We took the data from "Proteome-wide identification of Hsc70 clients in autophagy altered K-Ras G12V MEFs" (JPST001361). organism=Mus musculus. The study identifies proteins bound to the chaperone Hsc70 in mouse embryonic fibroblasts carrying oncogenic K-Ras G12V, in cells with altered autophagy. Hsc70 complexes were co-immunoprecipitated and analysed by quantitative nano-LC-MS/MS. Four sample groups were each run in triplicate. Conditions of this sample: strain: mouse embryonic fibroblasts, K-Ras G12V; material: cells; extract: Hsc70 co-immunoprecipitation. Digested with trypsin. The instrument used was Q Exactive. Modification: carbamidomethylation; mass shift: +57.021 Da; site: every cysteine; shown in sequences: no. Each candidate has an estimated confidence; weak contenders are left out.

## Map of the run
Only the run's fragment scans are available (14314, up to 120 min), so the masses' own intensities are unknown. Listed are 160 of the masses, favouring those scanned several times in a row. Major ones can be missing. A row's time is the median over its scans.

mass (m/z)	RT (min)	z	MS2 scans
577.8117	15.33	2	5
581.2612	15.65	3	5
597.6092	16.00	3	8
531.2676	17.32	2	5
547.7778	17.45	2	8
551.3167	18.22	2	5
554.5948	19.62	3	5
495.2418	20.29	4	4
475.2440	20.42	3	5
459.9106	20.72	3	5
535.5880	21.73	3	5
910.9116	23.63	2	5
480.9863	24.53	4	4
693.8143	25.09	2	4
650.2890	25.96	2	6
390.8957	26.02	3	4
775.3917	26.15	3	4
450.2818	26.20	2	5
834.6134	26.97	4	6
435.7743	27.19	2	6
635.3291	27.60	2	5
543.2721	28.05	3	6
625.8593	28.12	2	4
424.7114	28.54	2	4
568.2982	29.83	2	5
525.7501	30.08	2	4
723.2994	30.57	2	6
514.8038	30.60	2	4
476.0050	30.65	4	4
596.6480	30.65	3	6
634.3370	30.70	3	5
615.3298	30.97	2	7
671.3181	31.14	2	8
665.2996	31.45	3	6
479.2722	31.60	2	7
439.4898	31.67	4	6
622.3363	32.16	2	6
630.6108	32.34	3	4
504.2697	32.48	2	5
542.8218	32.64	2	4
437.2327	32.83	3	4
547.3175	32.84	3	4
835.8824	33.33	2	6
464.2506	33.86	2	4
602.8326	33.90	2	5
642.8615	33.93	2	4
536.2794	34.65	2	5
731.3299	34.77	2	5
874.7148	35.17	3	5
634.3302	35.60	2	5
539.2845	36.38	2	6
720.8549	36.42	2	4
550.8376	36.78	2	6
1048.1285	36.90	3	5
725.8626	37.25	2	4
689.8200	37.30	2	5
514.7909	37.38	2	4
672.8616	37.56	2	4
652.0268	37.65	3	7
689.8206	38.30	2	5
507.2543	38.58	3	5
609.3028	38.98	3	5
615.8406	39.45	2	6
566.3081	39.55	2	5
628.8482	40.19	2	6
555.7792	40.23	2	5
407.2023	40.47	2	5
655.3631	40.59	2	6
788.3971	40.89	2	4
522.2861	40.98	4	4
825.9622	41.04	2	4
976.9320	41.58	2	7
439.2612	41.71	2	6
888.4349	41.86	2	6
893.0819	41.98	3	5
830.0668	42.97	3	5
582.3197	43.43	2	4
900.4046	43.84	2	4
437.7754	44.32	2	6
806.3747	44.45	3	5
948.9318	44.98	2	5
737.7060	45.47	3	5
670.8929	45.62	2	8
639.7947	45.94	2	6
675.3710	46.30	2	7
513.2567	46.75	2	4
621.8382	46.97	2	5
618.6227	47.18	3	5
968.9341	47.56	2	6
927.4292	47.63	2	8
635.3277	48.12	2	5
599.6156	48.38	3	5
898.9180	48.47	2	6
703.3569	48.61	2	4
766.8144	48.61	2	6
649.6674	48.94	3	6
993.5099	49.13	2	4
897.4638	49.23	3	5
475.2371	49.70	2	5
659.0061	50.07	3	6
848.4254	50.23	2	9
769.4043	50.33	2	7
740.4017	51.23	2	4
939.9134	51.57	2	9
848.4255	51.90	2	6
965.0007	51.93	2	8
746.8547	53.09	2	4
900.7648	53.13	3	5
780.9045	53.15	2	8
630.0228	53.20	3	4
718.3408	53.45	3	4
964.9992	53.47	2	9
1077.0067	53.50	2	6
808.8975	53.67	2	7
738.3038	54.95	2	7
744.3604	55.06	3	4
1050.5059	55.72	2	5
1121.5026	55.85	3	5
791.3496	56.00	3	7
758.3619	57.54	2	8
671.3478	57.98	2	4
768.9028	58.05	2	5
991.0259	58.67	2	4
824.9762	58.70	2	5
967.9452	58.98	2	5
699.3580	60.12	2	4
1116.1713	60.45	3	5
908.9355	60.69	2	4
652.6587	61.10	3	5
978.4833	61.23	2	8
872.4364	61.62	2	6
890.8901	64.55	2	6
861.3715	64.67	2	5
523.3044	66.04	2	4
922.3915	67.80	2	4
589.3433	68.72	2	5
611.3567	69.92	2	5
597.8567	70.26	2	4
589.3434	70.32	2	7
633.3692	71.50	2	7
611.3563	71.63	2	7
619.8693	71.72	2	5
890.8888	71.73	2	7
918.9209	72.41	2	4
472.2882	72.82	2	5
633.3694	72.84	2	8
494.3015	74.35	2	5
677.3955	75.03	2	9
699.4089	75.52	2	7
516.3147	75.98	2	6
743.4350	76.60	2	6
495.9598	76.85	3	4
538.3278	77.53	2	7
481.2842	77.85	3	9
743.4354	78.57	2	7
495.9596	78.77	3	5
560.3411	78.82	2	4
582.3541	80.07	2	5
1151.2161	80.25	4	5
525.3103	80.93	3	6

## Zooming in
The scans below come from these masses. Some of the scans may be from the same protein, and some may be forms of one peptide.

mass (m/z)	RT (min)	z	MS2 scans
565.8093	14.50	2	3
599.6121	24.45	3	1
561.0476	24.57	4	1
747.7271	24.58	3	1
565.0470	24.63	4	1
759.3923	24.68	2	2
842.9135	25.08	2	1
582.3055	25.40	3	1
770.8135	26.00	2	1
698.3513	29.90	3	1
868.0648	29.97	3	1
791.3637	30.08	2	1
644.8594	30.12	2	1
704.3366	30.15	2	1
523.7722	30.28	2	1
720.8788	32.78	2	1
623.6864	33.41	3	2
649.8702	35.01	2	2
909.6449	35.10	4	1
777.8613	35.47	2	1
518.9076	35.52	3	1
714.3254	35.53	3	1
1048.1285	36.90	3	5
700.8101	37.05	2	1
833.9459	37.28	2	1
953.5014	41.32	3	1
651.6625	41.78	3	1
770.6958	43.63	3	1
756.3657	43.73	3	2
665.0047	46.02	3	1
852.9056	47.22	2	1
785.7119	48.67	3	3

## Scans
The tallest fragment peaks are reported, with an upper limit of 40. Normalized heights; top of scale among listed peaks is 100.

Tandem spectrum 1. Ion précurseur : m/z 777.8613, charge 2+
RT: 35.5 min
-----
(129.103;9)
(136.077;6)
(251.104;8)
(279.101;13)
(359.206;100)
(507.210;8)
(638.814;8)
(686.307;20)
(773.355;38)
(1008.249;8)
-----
Interpretation: YDLDFKSPDDPSR (fairly high)
Protein: Alpha-enolase (Eno1, P17182)
Fragment annotation: {"imm. Y": 136.077, "a2": 251.104, "b2": 279.101, "y3": 359.206, "b4": 507.210, "y11++": 638.814, "y6": 686.307, "y7": 773.355}

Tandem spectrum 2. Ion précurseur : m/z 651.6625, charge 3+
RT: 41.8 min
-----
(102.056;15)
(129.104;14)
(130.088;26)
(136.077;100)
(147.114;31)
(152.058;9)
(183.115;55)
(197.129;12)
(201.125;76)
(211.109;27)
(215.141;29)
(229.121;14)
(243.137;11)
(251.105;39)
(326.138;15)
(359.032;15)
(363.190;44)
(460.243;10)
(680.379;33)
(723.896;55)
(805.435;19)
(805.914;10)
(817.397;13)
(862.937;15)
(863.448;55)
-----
Interpretation: EVDYSGLRVQAMQISEK (fairly high)
Protein: Protein CDV3 (Cdv3, Q4VAA2)
Fragment annotation: {"a1": 102.056, "y1-H2O": 129.104, "y1-NH3": 130.088, "imm. Y": 136.077, "y1": 147.114, "a2": 201.125, "b2-H2O": 211.109, "b2": 229.121, "YS internal": 251.105, "b3-H2O": 326.138, "y3": 363.190, "y12++": 680.379, "y13++": 723.896, "y14++": 805.435, "y15++": 862.937}

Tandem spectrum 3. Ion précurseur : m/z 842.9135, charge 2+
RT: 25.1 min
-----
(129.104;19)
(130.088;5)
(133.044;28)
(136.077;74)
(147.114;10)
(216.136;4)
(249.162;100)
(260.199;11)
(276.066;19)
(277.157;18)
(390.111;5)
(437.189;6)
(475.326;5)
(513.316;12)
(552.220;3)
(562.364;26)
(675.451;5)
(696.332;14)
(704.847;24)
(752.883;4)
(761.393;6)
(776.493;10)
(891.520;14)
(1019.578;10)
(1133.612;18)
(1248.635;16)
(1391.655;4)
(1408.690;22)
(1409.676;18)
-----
Interpretation: YICDNQDTISSKLK (high)
Protein: Albumin (ALB, P02769, Bos taurus), a common contaminant
Fragment annotation: {"y1-H2O": 129.104, "y1-NH3": 130.088, "imm. C(cam)": 133.044, "imm. Y": 136.077, "y1": 147.114, "SK internal": 216.136, "a2": 249.162, "y2": 260.199, "CD internal": 276.066, "b2": 277.157, "CDN internal": 390.111, "b3": 437.189, "y4": 475.326, "b4": 552.220, "y5": 562.364, "y6": 675.451, "y12-NH3++": 696.332, "y12++": 704.847, "y13-NH3++": 752.883, "y13++": 761.393, "y7": 776.493, "y8": 891.520, "y9": 1019.578, "y10": 1133.612, "y11": 1248.635, "y12-NH3": 1391.655, "y12": 1408.690}

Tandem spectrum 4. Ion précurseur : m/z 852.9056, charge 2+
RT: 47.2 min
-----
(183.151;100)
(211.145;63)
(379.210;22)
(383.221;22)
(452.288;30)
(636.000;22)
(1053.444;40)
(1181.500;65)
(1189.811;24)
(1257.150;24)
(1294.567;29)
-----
Interpretation: EAPILQMEQNGDFGR (fairly high)
Protein: La-related protein 4 (Larp4, Q8BWW4)
Fragment annotation: {"y3": 379.210, "PILQ internal": 452.288, "y9": 1053.444, "y10": 1181.500, "y11": 1294.567}

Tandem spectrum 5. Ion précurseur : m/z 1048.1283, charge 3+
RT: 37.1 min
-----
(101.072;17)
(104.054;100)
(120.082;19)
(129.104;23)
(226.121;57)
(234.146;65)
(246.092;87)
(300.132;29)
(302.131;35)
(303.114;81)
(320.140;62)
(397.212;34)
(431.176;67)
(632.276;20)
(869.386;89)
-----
Interpretation: MNGQPQENYKNTPPTM(ox)DTDGSYFLYSK (low)
Fragment annotation: {"imm. Q": 101.072, "imm. M": 104.054, "imm. F": 120.082, "y1-H2O": 129.104, "QP internal": 226.121, "y2": 234.146, "b2": 246.092, "NGQ internal": 300.132, "b3": 303.114, "y3": 397.212, "b4": 431.176, "PQENY internal": 632.276, "y15++": 869.386}

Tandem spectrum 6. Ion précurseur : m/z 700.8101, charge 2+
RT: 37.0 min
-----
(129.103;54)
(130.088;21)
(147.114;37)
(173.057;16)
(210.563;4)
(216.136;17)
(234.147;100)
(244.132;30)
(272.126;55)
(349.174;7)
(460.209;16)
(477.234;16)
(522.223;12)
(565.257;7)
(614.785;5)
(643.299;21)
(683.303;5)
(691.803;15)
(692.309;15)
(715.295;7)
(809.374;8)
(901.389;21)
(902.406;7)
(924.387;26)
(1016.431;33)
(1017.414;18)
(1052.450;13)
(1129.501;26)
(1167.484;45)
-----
Interpretation: DGVLDSVTDQDSK + a sodium ion in place of a proton (+21.982 Da) (site open) (fairly high)
Fragment annotation: {"y1-H2O": 129.103, "y1-NH3": 130.088, "y1": 147.114, "b2": 173.057, "y2-H2O": 216.136, "y2": 234.147, "a3": 244.132, "b3": 272.126, "y3": 349.174, "y4-NH3": 460.209, "y4": 477.234, "y10++": 565.257, "y11++": 614.785, "y12++": 643.299, "precursor-H2O++": 691.803, "precursor-NH3++": 692.309, "y6": 715.295, "y8": 901.389, "b9": 924.387, "y9": 1016.431, "b10": 1052.450, "y10": 1129.501, "b11": 1167.484}

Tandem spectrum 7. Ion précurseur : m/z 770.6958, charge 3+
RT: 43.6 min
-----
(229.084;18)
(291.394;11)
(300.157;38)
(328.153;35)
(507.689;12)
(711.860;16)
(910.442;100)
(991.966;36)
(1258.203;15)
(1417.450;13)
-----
Interpretation: (ac)-ADVYPANDSTASQDVANRFAR (low)
Protein: Protein kinase C alpha type (Prkca, P20444), if the peptide is right
Fragment annotation: {"b2": 229.084, "a3": 300.157, "b3": 328.153, "y13++": 711.860, "y17++": 910.442, "y18++": 991.966}

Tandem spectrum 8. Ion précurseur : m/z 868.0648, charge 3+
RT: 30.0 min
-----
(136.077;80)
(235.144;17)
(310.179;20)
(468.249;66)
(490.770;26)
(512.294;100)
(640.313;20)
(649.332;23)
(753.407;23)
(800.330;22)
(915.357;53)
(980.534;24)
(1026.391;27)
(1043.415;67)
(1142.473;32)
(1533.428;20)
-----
Interpretation: ARVANPSGNLTDTYVQDCGDGTYK (fairly high)
Protein: Filamin-A (Flna, Q8BTM8)
Fragment annotation: {"imm. Y": 136.077, "y2": 310.179, "y4": 468.249, "b10++": 490.770, "b5": 512.294, "b13++": 649.332, "b8": 753.407, "y7": 800.330, "y8": 915.357, "b10": 980.534, "y9-NH3": 1026.391, "y9": 1043.415, "y10": 1142.473}

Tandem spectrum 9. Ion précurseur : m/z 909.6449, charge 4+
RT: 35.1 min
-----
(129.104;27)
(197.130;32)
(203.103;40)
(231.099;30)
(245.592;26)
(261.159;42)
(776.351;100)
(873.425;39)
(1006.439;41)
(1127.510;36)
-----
Interpretation: QISYNCSDLDQSNVTEETPEGEEHPVADTENK (low)
Protein: SERPINE1 mRNA-binding protein 1 (Serbp1, Q9CY58), if the peptide is right
Fragment annotation: {"y1-H2O": 129.104, "PV internal": 197.130, "TE-CO internal": 203.103, "TE internal": 231.099, "y2": 261.159, "y14++": 776.351, "y8": 873.425, "y18++": 1006.439}

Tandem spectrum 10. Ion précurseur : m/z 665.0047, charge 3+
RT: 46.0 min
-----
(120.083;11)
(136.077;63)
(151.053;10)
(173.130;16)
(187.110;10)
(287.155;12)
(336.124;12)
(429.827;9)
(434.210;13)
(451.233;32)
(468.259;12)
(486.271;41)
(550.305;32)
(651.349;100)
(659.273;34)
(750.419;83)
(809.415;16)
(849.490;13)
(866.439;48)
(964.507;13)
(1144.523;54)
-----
Interpretation: ERVTPPEGYDVVTVFRE (high)
Protein: PDZ and LIM domain protein 1 (Pdlim1, O70400)
Fragment annotation: {"imm. F": 120.083, "imm. Y": 136.077, "y3-NH3": 434.210, "y3": 451.233, "b4-H2O": 468.259, "b4": 486.271, "y4": 550.305, "y5": 651.349, "PPEGYD internal": 659.273, "y6": 750.419, "b7": 809.415, "y7": 849.490, "b8": 866.439, "y8": 964.507, "b10": 1144.523}

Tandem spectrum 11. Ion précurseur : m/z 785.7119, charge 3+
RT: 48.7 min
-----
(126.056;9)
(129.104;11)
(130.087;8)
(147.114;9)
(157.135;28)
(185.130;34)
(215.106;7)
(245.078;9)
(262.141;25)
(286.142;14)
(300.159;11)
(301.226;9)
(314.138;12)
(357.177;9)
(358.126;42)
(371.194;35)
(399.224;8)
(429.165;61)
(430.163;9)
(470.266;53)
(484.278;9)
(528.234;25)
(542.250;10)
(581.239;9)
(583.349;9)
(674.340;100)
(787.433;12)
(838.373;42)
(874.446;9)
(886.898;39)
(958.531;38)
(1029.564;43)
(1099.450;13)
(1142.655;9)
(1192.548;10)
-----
Interpretation: AIVDALPPPCESACSLPTDVDK (high)
Protein: Inorganic pyrophosphatase (Ppa1, Q9D819)
Fragment annotation: {"y1-H2O": 129.104, "y1-NH3": 130.087, "y1": 147.114, "a2": 157.135, "b2": 185.130, "VD internal": 215.106, "y2": 262.141, "VDA internal": 286.142, "DAL internal": 300.159, "PTD internal": 314.138, "b4": 399.224, "b5": 470.266, "PTDVD internal": 528.234, "PPPCE internal": 581.239, "b6": 583.349, "y6": 674.340, "y7": 787.433, "y15++": 838.373, "y8": 874.446, "y16++": 886.898, "y11": 1192.548}

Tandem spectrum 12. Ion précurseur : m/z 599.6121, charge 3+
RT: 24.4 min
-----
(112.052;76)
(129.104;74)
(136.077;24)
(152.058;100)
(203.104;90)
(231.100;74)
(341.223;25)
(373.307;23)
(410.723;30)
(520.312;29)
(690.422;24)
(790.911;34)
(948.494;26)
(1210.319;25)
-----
Interpretation: TEEATEGMEEAVSSKAK (fairly high)
Protein: Nucleolar RNA helicase 2 (Ddx21, Q9JIK5)
Fragment annotation: {"y1-H2O": 129.104, "a2": 203.104, "b2": 231.100, "y5": 520.312, "y7": 690.422, "y9": 948.494}

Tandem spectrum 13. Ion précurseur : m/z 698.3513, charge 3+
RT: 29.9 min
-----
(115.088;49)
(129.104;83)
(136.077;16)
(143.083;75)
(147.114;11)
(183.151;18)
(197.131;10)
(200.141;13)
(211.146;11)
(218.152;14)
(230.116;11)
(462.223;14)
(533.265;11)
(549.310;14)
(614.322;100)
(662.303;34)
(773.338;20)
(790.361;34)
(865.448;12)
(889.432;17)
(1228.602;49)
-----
Interpretation: AASSYSAKVPLEVQEADEAK (high)
Protein: Valine--tRNA ligase (Vars1, Q9Z1Q9)
Fragment annotation: {"a2": 115.088, "y1-H2O": 129.104, "imm. Y": 136.077, "b2": 143.083, "y1": 147.114, "PL-CO internal": 183.151, "VP internal": 197.131, "y2-H2O": 200.141, "PL internal": 211.146, "y2": 218.152, "b3": 230.116, "y4": 462.223, "y5": 533.265, "y6": 662.303, "y7-NH3": 773.338, "y7": 790.361, "b9": 865.448, "y8": 889.432, "y11": 1228.602}

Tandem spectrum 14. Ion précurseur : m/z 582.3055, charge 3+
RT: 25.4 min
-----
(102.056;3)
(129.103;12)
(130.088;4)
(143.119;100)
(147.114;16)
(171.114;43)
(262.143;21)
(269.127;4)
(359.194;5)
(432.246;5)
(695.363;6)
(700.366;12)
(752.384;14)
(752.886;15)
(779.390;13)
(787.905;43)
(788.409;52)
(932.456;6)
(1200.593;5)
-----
Interpretation: AVANTMRTSLGPNGLDK (high)
Protein: T-complex protein 1 subunit epsilon (Cct5, P80316)
Fragment annotation: {"y1-H2O": 129.103, "y1-NH3": 130.088, "a2": 143.119, "y1": 147.114, "b2": 171.114, "y2": 262.143, "GPN internal": 269.127, "TSLG internal": 359.194, "y4": 432.246, "y13++": 695.363, "y7": 700.366, "y14++": 752.384, "y14++ iso1": 752.886, "y15-NH3++": 779.390, "y15++": 787.905, "y15++ iso1": 788.409, "b9": 932.456}

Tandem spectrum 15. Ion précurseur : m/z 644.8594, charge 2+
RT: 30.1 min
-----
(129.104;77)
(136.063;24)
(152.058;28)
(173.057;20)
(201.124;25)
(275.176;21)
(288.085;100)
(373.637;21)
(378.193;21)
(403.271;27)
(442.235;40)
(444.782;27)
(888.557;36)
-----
Interpretation: GDDLSTAILKQK (fairly high)
Protein: Transitional endoplasmic reticulum ATPase (Vcp, Q01853)
Fragment annotation: {"y1-H2O": 129.104, "b2": 173.057, "LS internal": 201.124, "y2": 275.176, "b3": 288.085, "y3": 403.271, "y8++": 444.782, "y8": 888.557}

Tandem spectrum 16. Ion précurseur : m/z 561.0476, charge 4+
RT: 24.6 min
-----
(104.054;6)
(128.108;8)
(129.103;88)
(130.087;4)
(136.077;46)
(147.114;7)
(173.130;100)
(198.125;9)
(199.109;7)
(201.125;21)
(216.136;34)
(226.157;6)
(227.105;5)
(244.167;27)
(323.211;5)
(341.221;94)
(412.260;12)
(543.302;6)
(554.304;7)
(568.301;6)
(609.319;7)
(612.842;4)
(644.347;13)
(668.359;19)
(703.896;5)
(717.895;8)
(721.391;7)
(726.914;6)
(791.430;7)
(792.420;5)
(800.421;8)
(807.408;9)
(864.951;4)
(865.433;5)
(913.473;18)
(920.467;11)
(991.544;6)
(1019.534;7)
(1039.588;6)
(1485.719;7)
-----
Interpretation: SISKPEGTPRGPQVYTMAPPK (high)
Fragment annotation: {"imm. M": 104.054, "y1-H2O": 129.103, "y1-NH3": 130.087, "imm. Y": 136.077, "y1": 147.114, "a2": 173.130, "SK-H2O internal": 198.125, "TP internal": 199.109, "b2": 201.125, "SK internal": 216.136, "y2-H2O": 226.157, "PE internal": 227.105, "y2": 244.167, "y3-H2O": 323.211, "y3": 341.221, "y4": 412.260, "y5": 543.302, "y17+++": 609.319, "y6": 644.347, "b13++": 668.359, "b14++": 717.895, "y13++": 721.391, "b8": 800.421, "y7": 807.408, "y16++": 864.951, "y17++": 913.473}

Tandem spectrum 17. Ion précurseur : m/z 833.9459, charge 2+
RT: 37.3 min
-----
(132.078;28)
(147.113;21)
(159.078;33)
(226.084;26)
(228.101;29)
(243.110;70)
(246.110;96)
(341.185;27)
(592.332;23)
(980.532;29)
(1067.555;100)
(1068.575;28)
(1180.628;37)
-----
Interpretation: TGSLQLSSTSIGTSSLK (fairly high)
Protein: Cordon-bleu protein-like 1 (Cobll1, Q3UMF0)
Fragment annotation: {"y1": 147.113, "b2": 159.078, "b3-H2O": 228.101, "b3": 246.110, "b4-H2O": 341.185, "y6": 592.332, "y10": 980.532, "y11": 1067.555, "y12": 1180.628}

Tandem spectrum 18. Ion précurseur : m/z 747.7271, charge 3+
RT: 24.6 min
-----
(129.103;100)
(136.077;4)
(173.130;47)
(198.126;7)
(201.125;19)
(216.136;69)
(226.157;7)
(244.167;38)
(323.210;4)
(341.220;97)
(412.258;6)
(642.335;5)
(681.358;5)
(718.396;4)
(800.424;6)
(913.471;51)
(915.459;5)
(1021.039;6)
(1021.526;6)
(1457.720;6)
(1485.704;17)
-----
Same neutral mass as scan 16, in a different charge state and at about the same time. Recurring here: scan 16's b2, b8, y2, y3, y4 and y17++.
Interpretation: SISKPEGTPRGPQVYTMAPPK (fairly high)
Fragment annotation: {"y1-H2O": 129.103, "imm. Y": 136.077, "a2": 173.130, "SK-H2O internal": 198.126, "b2": 201.125, "SK internal": 216.136, "y2-H2O": 226.157, "y2": 244.167, "y3-H2O": 323.210, "y3": 341.220, "y4": 412.258, "b7-H2O": 681.358, "b8": 800.424, "y17++": 913.471, "b17++": 915.459, "y19++": 1021.039}

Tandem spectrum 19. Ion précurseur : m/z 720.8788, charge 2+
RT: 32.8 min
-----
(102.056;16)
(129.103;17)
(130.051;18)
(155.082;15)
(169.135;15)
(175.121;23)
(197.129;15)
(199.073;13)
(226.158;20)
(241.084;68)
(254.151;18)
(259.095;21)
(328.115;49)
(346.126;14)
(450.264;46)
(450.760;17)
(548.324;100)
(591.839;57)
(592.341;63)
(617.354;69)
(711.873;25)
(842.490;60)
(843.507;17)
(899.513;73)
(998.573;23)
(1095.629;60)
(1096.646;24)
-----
Interpretation: (ac)-SESPVGPKPTMLR (high)
Protein: Tensin-3 (Tns3, Q5SSZ5)
Fragment annotation: {"a1": 102.056, "b1": 130.051, "GP internal": 155.082, "PV-CO internal": 169.135, "y1": 175.121, "PV internal": 197.129, "PK internal": 226.158, "b2-H2O": 241.084, "PVG internal": 254.151, "b2": 259.095, "b3-H2O": 328.115, "b3": 346.126, "y8++": 450.264, "y10++": 548.324, "y11++": 591.839, "y11++ iso1": 592.341, "y5": 617.354, "precursor-H2O++": 711.873, "y7": 842.490, "y8": 899.513, "y9": 998.573, "y10": 1095.629}

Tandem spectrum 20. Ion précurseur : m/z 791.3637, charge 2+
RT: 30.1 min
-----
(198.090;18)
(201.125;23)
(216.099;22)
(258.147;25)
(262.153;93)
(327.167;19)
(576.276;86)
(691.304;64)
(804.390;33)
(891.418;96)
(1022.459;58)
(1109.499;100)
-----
Interpretation: SGLSQSMSIDAQDSR (high)
Protein: Cordon-bleu protein-like 1 (Cobll1, Q3UMF0)
Fragment annotation: {"SQ-H2O internal": 198.090, "LS internal": 201.125, "SQ internal": 216.099, "b3": 258.147, "y2": 262.153, "b4-H2O": 327.167, "y5": 576.276, "b7": 691.304, "y7": 804.390, "b9": 891.418, "y9": 1022.459, "y10": 1109.499}

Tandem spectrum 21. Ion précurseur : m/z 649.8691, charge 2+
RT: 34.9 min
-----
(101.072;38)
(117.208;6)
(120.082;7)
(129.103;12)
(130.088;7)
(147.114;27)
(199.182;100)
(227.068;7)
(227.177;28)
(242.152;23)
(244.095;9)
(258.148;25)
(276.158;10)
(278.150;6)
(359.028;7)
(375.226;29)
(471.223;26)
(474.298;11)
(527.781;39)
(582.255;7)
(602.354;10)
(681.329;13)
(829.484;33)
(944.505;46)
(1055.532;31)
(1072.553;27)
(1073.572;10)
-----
Interpretation: ILQDGGLQVVEK (high)
Protein: D-3-phosphoglycerate dehydrogenase (Phgdh, Q61753)
Fragment annotation: {"imm. Q": 101.072, "y1-H2O": 129.103, "y1-NH3": 130.088, "y1": 147.114, "a2": 199.182, "b2": 227.177, "LQ internal": 242.152, "QD internal": 244.095, "y2-H2O": 258.148, "y2": 276.158, "y3": 375.226, "y4": 474.298, "y10-H2O++": 527.781, "y5": 602.354, "y8": 829.484, "y9": 944.505}

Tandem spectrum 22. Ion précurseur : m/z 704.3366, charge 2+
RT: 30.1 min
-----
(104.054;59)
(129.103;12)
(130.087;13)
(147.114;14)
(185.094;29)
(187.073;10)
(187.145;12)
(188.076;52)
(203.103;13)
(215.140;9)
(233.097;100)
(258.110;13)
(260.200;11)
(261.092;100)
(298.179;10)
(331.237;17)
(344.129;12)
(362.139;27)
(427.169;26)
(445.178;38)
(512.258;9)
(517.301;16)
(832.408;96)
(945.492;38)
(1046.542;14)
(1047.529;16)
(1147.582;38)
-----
Interpretation: METTIEGEGEALK (high)
Protein: Cordon-bleu protein-like 1 (Cobll1, Q3UMF0)
Fragment annotation: {"imm. M": 104.054, "y1-H2O": 129.103, "y1-NH3": 130.087, "y1": 147.114, "TT-H2O internal": 185.094, "EG internal": 187.073, "TI-CO internal": 187.145, "TT internal": 203.103, "TI internal": 215.140, "a2": 233.097, "GEA internal": 258.110, "y2": 260.200, "b2": 261.092, "y3": 331.237, "b3-H2O": 344.129, "b3": 362.139, "b4-H2O": 445.178, "y5": 517.301, "y8": 832.408, "y9": 945.492, "y10": 1046.542, "y11": 1147.582}

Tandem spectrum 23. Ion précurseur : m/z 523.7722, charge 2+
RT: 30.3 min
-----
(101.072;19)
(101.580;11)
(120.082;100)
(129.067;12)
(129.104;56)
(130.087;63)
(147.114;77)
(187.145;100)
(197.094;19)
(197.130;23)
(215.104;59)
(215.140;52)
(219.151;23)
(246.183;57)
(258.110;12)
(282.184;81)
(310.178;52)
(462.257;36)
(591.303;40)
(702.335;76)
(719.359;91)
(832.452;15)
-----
Interpretation: (ac)-ATLQESEVK (high)
Protein: Lysine--tRNA ligase (Kars1, Q99MN1)
Fragment annotation: {"imm. Q": 101.072, "y1-H2O": 129.104, "y1-NH3": 130.087, "y1": 147.114, "TL-CO internal": 187.145, "b2-H2O": 197.094, "TL-H2O internal": 197.130, "b2": 215.104, "TL internal": 215.140, "y2": 246.183, "QE internal": 258.110, "b3-H2O": 310.178, "y4": 462.257, "y5": 591.303, "y6-NH3": 702.335, "y6": 719.359, "y7": 832.452}

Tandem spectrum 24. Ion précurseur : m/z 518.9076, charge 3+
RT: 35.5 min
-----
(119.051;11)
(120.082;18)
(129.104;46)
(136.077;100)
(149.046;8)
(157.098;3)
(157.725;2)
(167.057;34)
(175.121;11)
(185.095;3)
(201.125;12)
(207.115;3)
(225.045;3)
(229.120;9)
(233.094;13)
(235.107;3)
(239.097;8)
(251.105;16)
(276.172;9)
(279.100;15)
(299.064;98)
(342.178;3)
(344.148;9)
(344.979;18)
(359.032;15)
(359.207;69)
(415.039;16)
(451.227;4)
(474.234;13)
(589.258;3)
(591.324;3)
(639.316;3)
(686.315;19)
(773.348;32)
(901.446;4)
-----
The same neutral mass as scan 1, at another charge and at about the same time. Recurring here: scan 1's b2, y3, y6 and y7.
Interpretation: YDLDFKSPDDPSR (high)
Protein: Alpha-enolase (Eno1, P17182)
Fragment annotation: {"imm. F": 120.082, "imm. Y": 136.077, "SP-CO internal": 157.098, "y1": 175.121, "SP internal": 185.095, "DL-CO internal": 201.125, "DL internal": 229.120, "a2": 251.105, "FK internal": 276.172, "b2": 279.100, "y3-NH3": 342.178, "DLD internal": 344.148, "y3": 359.207, "y8++": 451.227, "y4": 474.234, "y5": 589.258, "y6": 686.315, "y7": 773.348, "y8": 901.446}

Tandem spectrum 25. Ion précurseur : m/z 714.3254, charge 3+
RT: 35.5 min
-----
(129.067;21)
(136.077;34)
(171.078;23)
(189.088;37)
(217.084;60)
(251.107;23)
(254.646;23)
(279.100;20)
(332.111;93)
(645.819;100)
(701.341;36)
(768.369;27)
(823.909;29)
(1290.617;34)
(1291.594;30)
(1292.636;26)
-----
Interpretation: TDDYLDQPCCETINRIK (fairly high)
Protein: Rab GDP dissociation inhibitor beta (Gdi2, Q61598)
Fragment annotation: {"imm. Y": 136.077, "a2": 189.088, "b2": 217.084, "DY-CO internal": 251.107, "DY internal": 279.100, "b3": 332.111, "y10++": 645.819, "y11-NH3++": 701.341, "y13++": 823.909}

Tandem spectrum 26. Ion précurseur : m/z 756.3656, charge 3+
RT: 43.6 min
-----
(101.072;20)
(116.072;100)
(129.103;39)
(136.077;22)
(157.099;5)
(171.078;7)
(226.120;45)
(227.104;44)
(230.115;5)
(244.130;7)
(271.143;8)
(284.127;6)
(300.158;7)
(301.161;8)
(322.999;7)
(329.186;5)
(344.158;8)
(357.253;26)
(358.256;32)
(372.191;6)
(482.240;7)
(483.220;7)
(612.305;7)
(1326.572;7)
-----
Interpretation: GVNTGAVGSYIYDKDPEGTVQP (low)
Protein: Cysteine-rich protein 2 (Crip2, Q9DCT8), if the peptide is right
Fragment annotation: {"imm. Q": 101.072, "y1": 116.072, "a2": 129.103, "imm. Y": 136.077, "b2": 157.099, "y2-H2O": 226.120, "y2-NH3": 227.104, "TGA internal": 230.115, "y2": 244.130, "b3": 271.143, "PEG internal": 284.127, "TVQ internal": 329.186, "NTGA internal": 344.158, "b4": 372.191, "b6-H2O": 482.240, "b6-NH3": 483.220, "y6-H2O": 612.305}

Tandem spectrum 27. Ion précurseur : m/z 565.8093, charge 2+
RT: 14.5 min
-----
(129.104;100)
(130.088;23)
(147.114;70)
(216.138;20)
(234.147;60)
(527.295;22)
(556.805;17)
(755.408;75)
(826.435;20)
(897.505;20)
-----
Interpretation: RLQELDAASK (fairly high)
Protein: Clathrin light chain B (Cltb, Q6IRU5)
Fragment annotation: {"y1-H2O": 129.104, "y1-NH3": 130.088, "y1": 147.114, "y2-H2O": 216.138, "y2": 234.147, "b4": 527.295, "precursor-H2O++": 556.805, "b6": 755.408, "b7": 826.435}

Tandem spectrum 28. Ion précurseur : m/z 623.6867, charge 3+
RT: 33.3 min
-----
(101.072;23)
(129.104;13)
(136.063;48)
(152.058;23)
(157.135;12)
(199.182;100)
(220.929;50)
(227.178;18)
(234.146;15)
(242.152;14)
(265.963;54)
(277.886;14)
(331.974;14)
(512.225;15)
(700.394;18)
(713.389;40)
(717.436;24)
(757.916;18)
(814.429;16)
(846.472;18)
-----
Against scan 21, this peptide measures about 570.31 Da heavier. Recurring here: scan 21's b2. Moved by the same mass: that scan's y1 to 717.436 (y6 here), y2 to 846.472 (y7 here).
Interpretation: ILQDGGLQVVEKQNLSK (fairly high)
Protein: D-3-phosphoglycerate dehydrogenase (Phgdh, Q61753)
Fragment annotation: {"imm. Q": 101.072, "y1-H2O": 129.104, "a2": 199.182, "b2": 227.178, "y2": 234.146, "y13++": 700.394, "y6": 717.436, "y14++": 757.916, "y7": 846.472}

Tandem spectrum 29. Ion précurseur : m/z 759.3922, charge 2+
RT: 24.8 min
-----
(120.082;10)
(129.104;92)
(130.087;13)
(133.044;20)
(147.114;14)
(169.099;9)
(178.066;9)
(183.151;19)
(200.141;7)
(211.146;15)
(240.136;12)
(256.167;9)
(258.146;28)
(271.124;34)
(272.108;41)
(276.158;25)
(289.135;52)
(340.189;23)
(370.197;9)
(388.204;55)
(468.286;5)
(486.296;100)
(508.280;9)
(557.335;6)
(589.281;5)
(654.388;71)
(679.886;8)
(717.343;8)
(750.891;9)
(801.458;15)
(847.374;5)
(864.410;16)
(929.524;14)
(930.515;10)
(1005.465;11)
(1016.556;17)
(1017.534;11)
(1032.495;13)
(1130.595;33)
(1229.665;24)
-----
Interpretation: CKVNSGAFPAPIEK (high)
Fragment annotation: {"imm. F": 120.082, "y1-H2O": 129.104, "y1-NH3": 130.087, "a1": 133.044, "y1": 147.114, "PA internal": 169.099, "PI-CO internal": 183.151, "PI internal": 211.146, "y2-H2O": 258.146, "b2-H2O": 271.124, "b2-NH3": 272.108, "y2": 276.158, "b2": 289.135, "PIE internal": 340.189, "b3-H2O": 370.197, "b3": 388.204, "y4-H2O": 468.286, "y4": 486.296, "PAPIE internal": 508.280, "y5": 557.335, "b5": 589.281, "y6": 654.388, "b7": 717.343, "precursor-NH3++": 750.891, "y7": 801.458, "b8": 864.410, "y9": 929.524, "y10": 1016.556, "b10": 1032.495, "y11": 1130.595, "y12": 1229.665}

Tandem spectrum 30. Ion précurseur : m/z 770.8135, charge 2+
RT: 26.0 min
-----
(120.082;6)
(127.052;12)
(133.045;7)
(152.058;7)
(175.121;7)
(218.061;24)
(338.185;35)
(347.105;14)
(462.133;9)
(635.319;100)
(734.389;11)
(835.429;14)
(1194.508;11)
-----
Interpretation: CGEDEDTVPAEYR (high)
Protein: Calpastatin (Cast, P51125)
Fragment annotation: {"a1": 133.045, "y1": 175.121, "b2": 218.061, "y2": 338.185, "b3": 347.105, "b4": 462.133, "y5": 635.319, "y6": 734.389}

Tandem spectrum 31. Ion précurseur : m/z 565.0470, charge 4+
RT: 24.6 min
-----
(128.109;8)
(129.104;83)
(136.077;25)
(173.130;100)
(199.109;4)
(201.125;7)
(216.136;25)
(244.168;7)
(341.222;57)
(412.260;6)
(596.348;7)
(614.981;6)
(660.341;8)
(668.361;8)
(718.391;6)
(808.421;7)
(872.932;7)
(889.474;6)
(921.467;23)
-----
Against scan 16, the neutral mass is about 16.00 Da heavier. Recurring here: that scan's b2, b13++, y2, y3 and y4. Shifted by that mass, divided by the ion's charge: scan 16's y6 to 660.341, y16++ to 872.932, y17++ to 921.467.
Interpretation: SISKPEGTPRGPQVYTM(ox)APPK (fairly high)
Fragment annotation: {"y1-H2O": 129.104, "imm. Y": 136.077, "a2": 173.130, "TP internal": 199.109, "b2": 201.125, "SK internal": 216.136, "y2": 244.168, "y3": 341.222, "y4": 412.260, "y6-CH4SO": 596.348, "y6": 660.341, "b13++": 668.361, "y15++": 808.421, "y16++": 872.932, "y17-CH4SO++": 889.474, "y17++": 921.467}

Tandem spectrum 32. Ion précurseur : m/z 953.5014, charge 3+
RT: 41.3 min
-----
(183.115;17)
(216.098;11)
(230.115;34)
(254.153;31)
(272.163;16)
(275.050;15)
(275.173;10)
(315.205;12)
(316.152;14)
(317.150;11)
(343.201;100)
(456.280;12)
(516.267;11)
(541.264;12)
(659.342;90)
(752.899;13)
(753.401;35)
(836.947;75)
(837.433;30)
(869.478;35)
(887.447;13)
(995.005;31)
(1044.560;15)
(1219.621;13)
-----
Interpretation: LSAAISEVVSQTPAPSTHAAAPLPGTEQK (fairly high)
Protein: Calpastatin (Cast, P51125)
Fragment annotation: {"b2-H2O": 183.115, "SQ internal": 216.098, "QT internal": 230.115, "b3-H2O": 254.153, "b3": 272.163, "y2": 275.173, "a4": 315.205, "SEV internal": 316.152, "SQT internal": 317.150, "b4": 343.201, "b5": 456.280, "y6": 659.342, "y15++": 752.899, "b8-H2O": 753.401, "y17++": 836.947, "y8": 869.478, "y18++": 887.447, "y20++": 995.005, "y21++": 1044.560, "y12": 1219.621}

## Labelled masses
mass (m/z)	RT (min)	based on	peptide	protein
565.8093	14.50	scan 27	RLQELDAASK	Cltb
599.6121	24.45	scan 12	TEEATEGMEEAVSSKAK	Ddx21
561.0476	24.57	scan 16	SISKPEGTPRGPQVYTMAPPK	-
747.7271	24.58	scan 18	SISKPEGTPRGPQVYTMAPPK	-
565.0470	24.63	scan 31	SISKPEGTPRGPQVYTM(ox)APPK	-
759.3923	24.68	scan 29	CKVNSGAFPAPIEK	-
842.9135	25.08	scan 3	YICDNQDTISSKLK	ALB of Bos taurus, a contaminant
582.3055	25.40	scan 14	AVANTMRTSLGPNGLDK	Cct5
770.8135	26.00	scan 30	CGEDEDTVPAEYR	Cast
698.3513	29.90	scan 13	AASSYSAKVPLEVQEADEAK	Vars1
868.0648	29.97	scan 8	ARVANPSGNLTDTYVQDCGDGTYK	Flna
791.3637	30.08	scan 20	SGLSQSMSIDAQDSR	Cobll1
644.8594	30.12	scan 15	GDDLSTAILKQK	Vcp
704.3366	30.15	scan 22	METTIEGEGEALK	Cobll1
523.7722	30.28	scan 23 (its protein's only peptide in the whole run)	(ac)-ATLQESEVK	Kars1 (rests on one peptide)
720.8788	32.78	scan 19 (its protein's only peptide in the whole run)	(ac)-SESPVGPKPTMLR	Tns3 (rests on one peptide)
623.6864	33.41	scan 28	ILQDGGLQVVEKQNLSK	Phgdh
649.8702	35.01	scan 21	ILQDGGLQVVEK	Phgdh
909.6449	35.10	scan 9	QISYNCSDLDQSNVTEETPEGEEHPVADTENK (uncertain)	Serbp1, if the peptide is right
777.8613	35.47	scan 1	YDLDFKSPDDPSR	Eno1
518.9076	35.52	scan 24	YDLDFKSPDDPSR	Eno1
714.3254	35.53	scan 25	TDDYLDQPCCETINRIK	Gdi2
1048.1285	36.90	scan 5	MNGQPQENYKNTPPTM(ox)DTDGSYFLYSK (uncertain)	-
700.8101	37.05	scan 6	DGVLDSVTDQDSK and a sodium ion in place of a proton (+21.982 Da), position not fixed by the fragments	-
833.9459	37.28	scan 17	TGSLQLSSTSIGTSSLK	Cobll1
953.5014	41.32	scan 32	LSAAISEVVSQTPAPSTHAAAPLPGTEQK	Cast
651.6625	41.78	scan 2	EVDYSGLRVQAMQISEK	Cdv3
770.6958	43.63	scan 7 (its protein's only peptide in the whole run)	(ac)-ADVYPANDSTASQDVANRFAR (uncertain)	Prkca, if the peptide is right (rests on one peptide)
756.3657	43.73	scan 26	GVNTGAVGSYIYDKDPEGTVQP (uncertain)	Crip2, if the peptide is right
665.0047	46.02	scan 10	ERVTPPEGYDVVTVFRE	Pdlim1
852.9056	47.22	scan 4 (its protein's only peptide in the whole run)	EAPILQMEQNGDFGR	Larp4 (rests on one peptide)
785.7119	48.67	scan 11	AIVDALPPPCESACSLPTDVDK	Ppa1

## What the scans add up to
- Scans 17, 20 and 22: 3 peptides of Cordon-bleu protein-like 1 (Cobll1, Q3UMF0). These scans cover residues 382-398, 622-634 and 1259-1273 of its 1273 residues.
- Scans 21 and 28: 2 peptides of D-3-phosphoglycerate dehydrogenase (Phgdh, Q61753). These scans cover residues 22-38 of its 533 residues.
- Scans 30 and 32: 2 peptides of Calpastatin (Cast, P51125). These scans cover residues 408-420 and 613-641 of its 788 residues.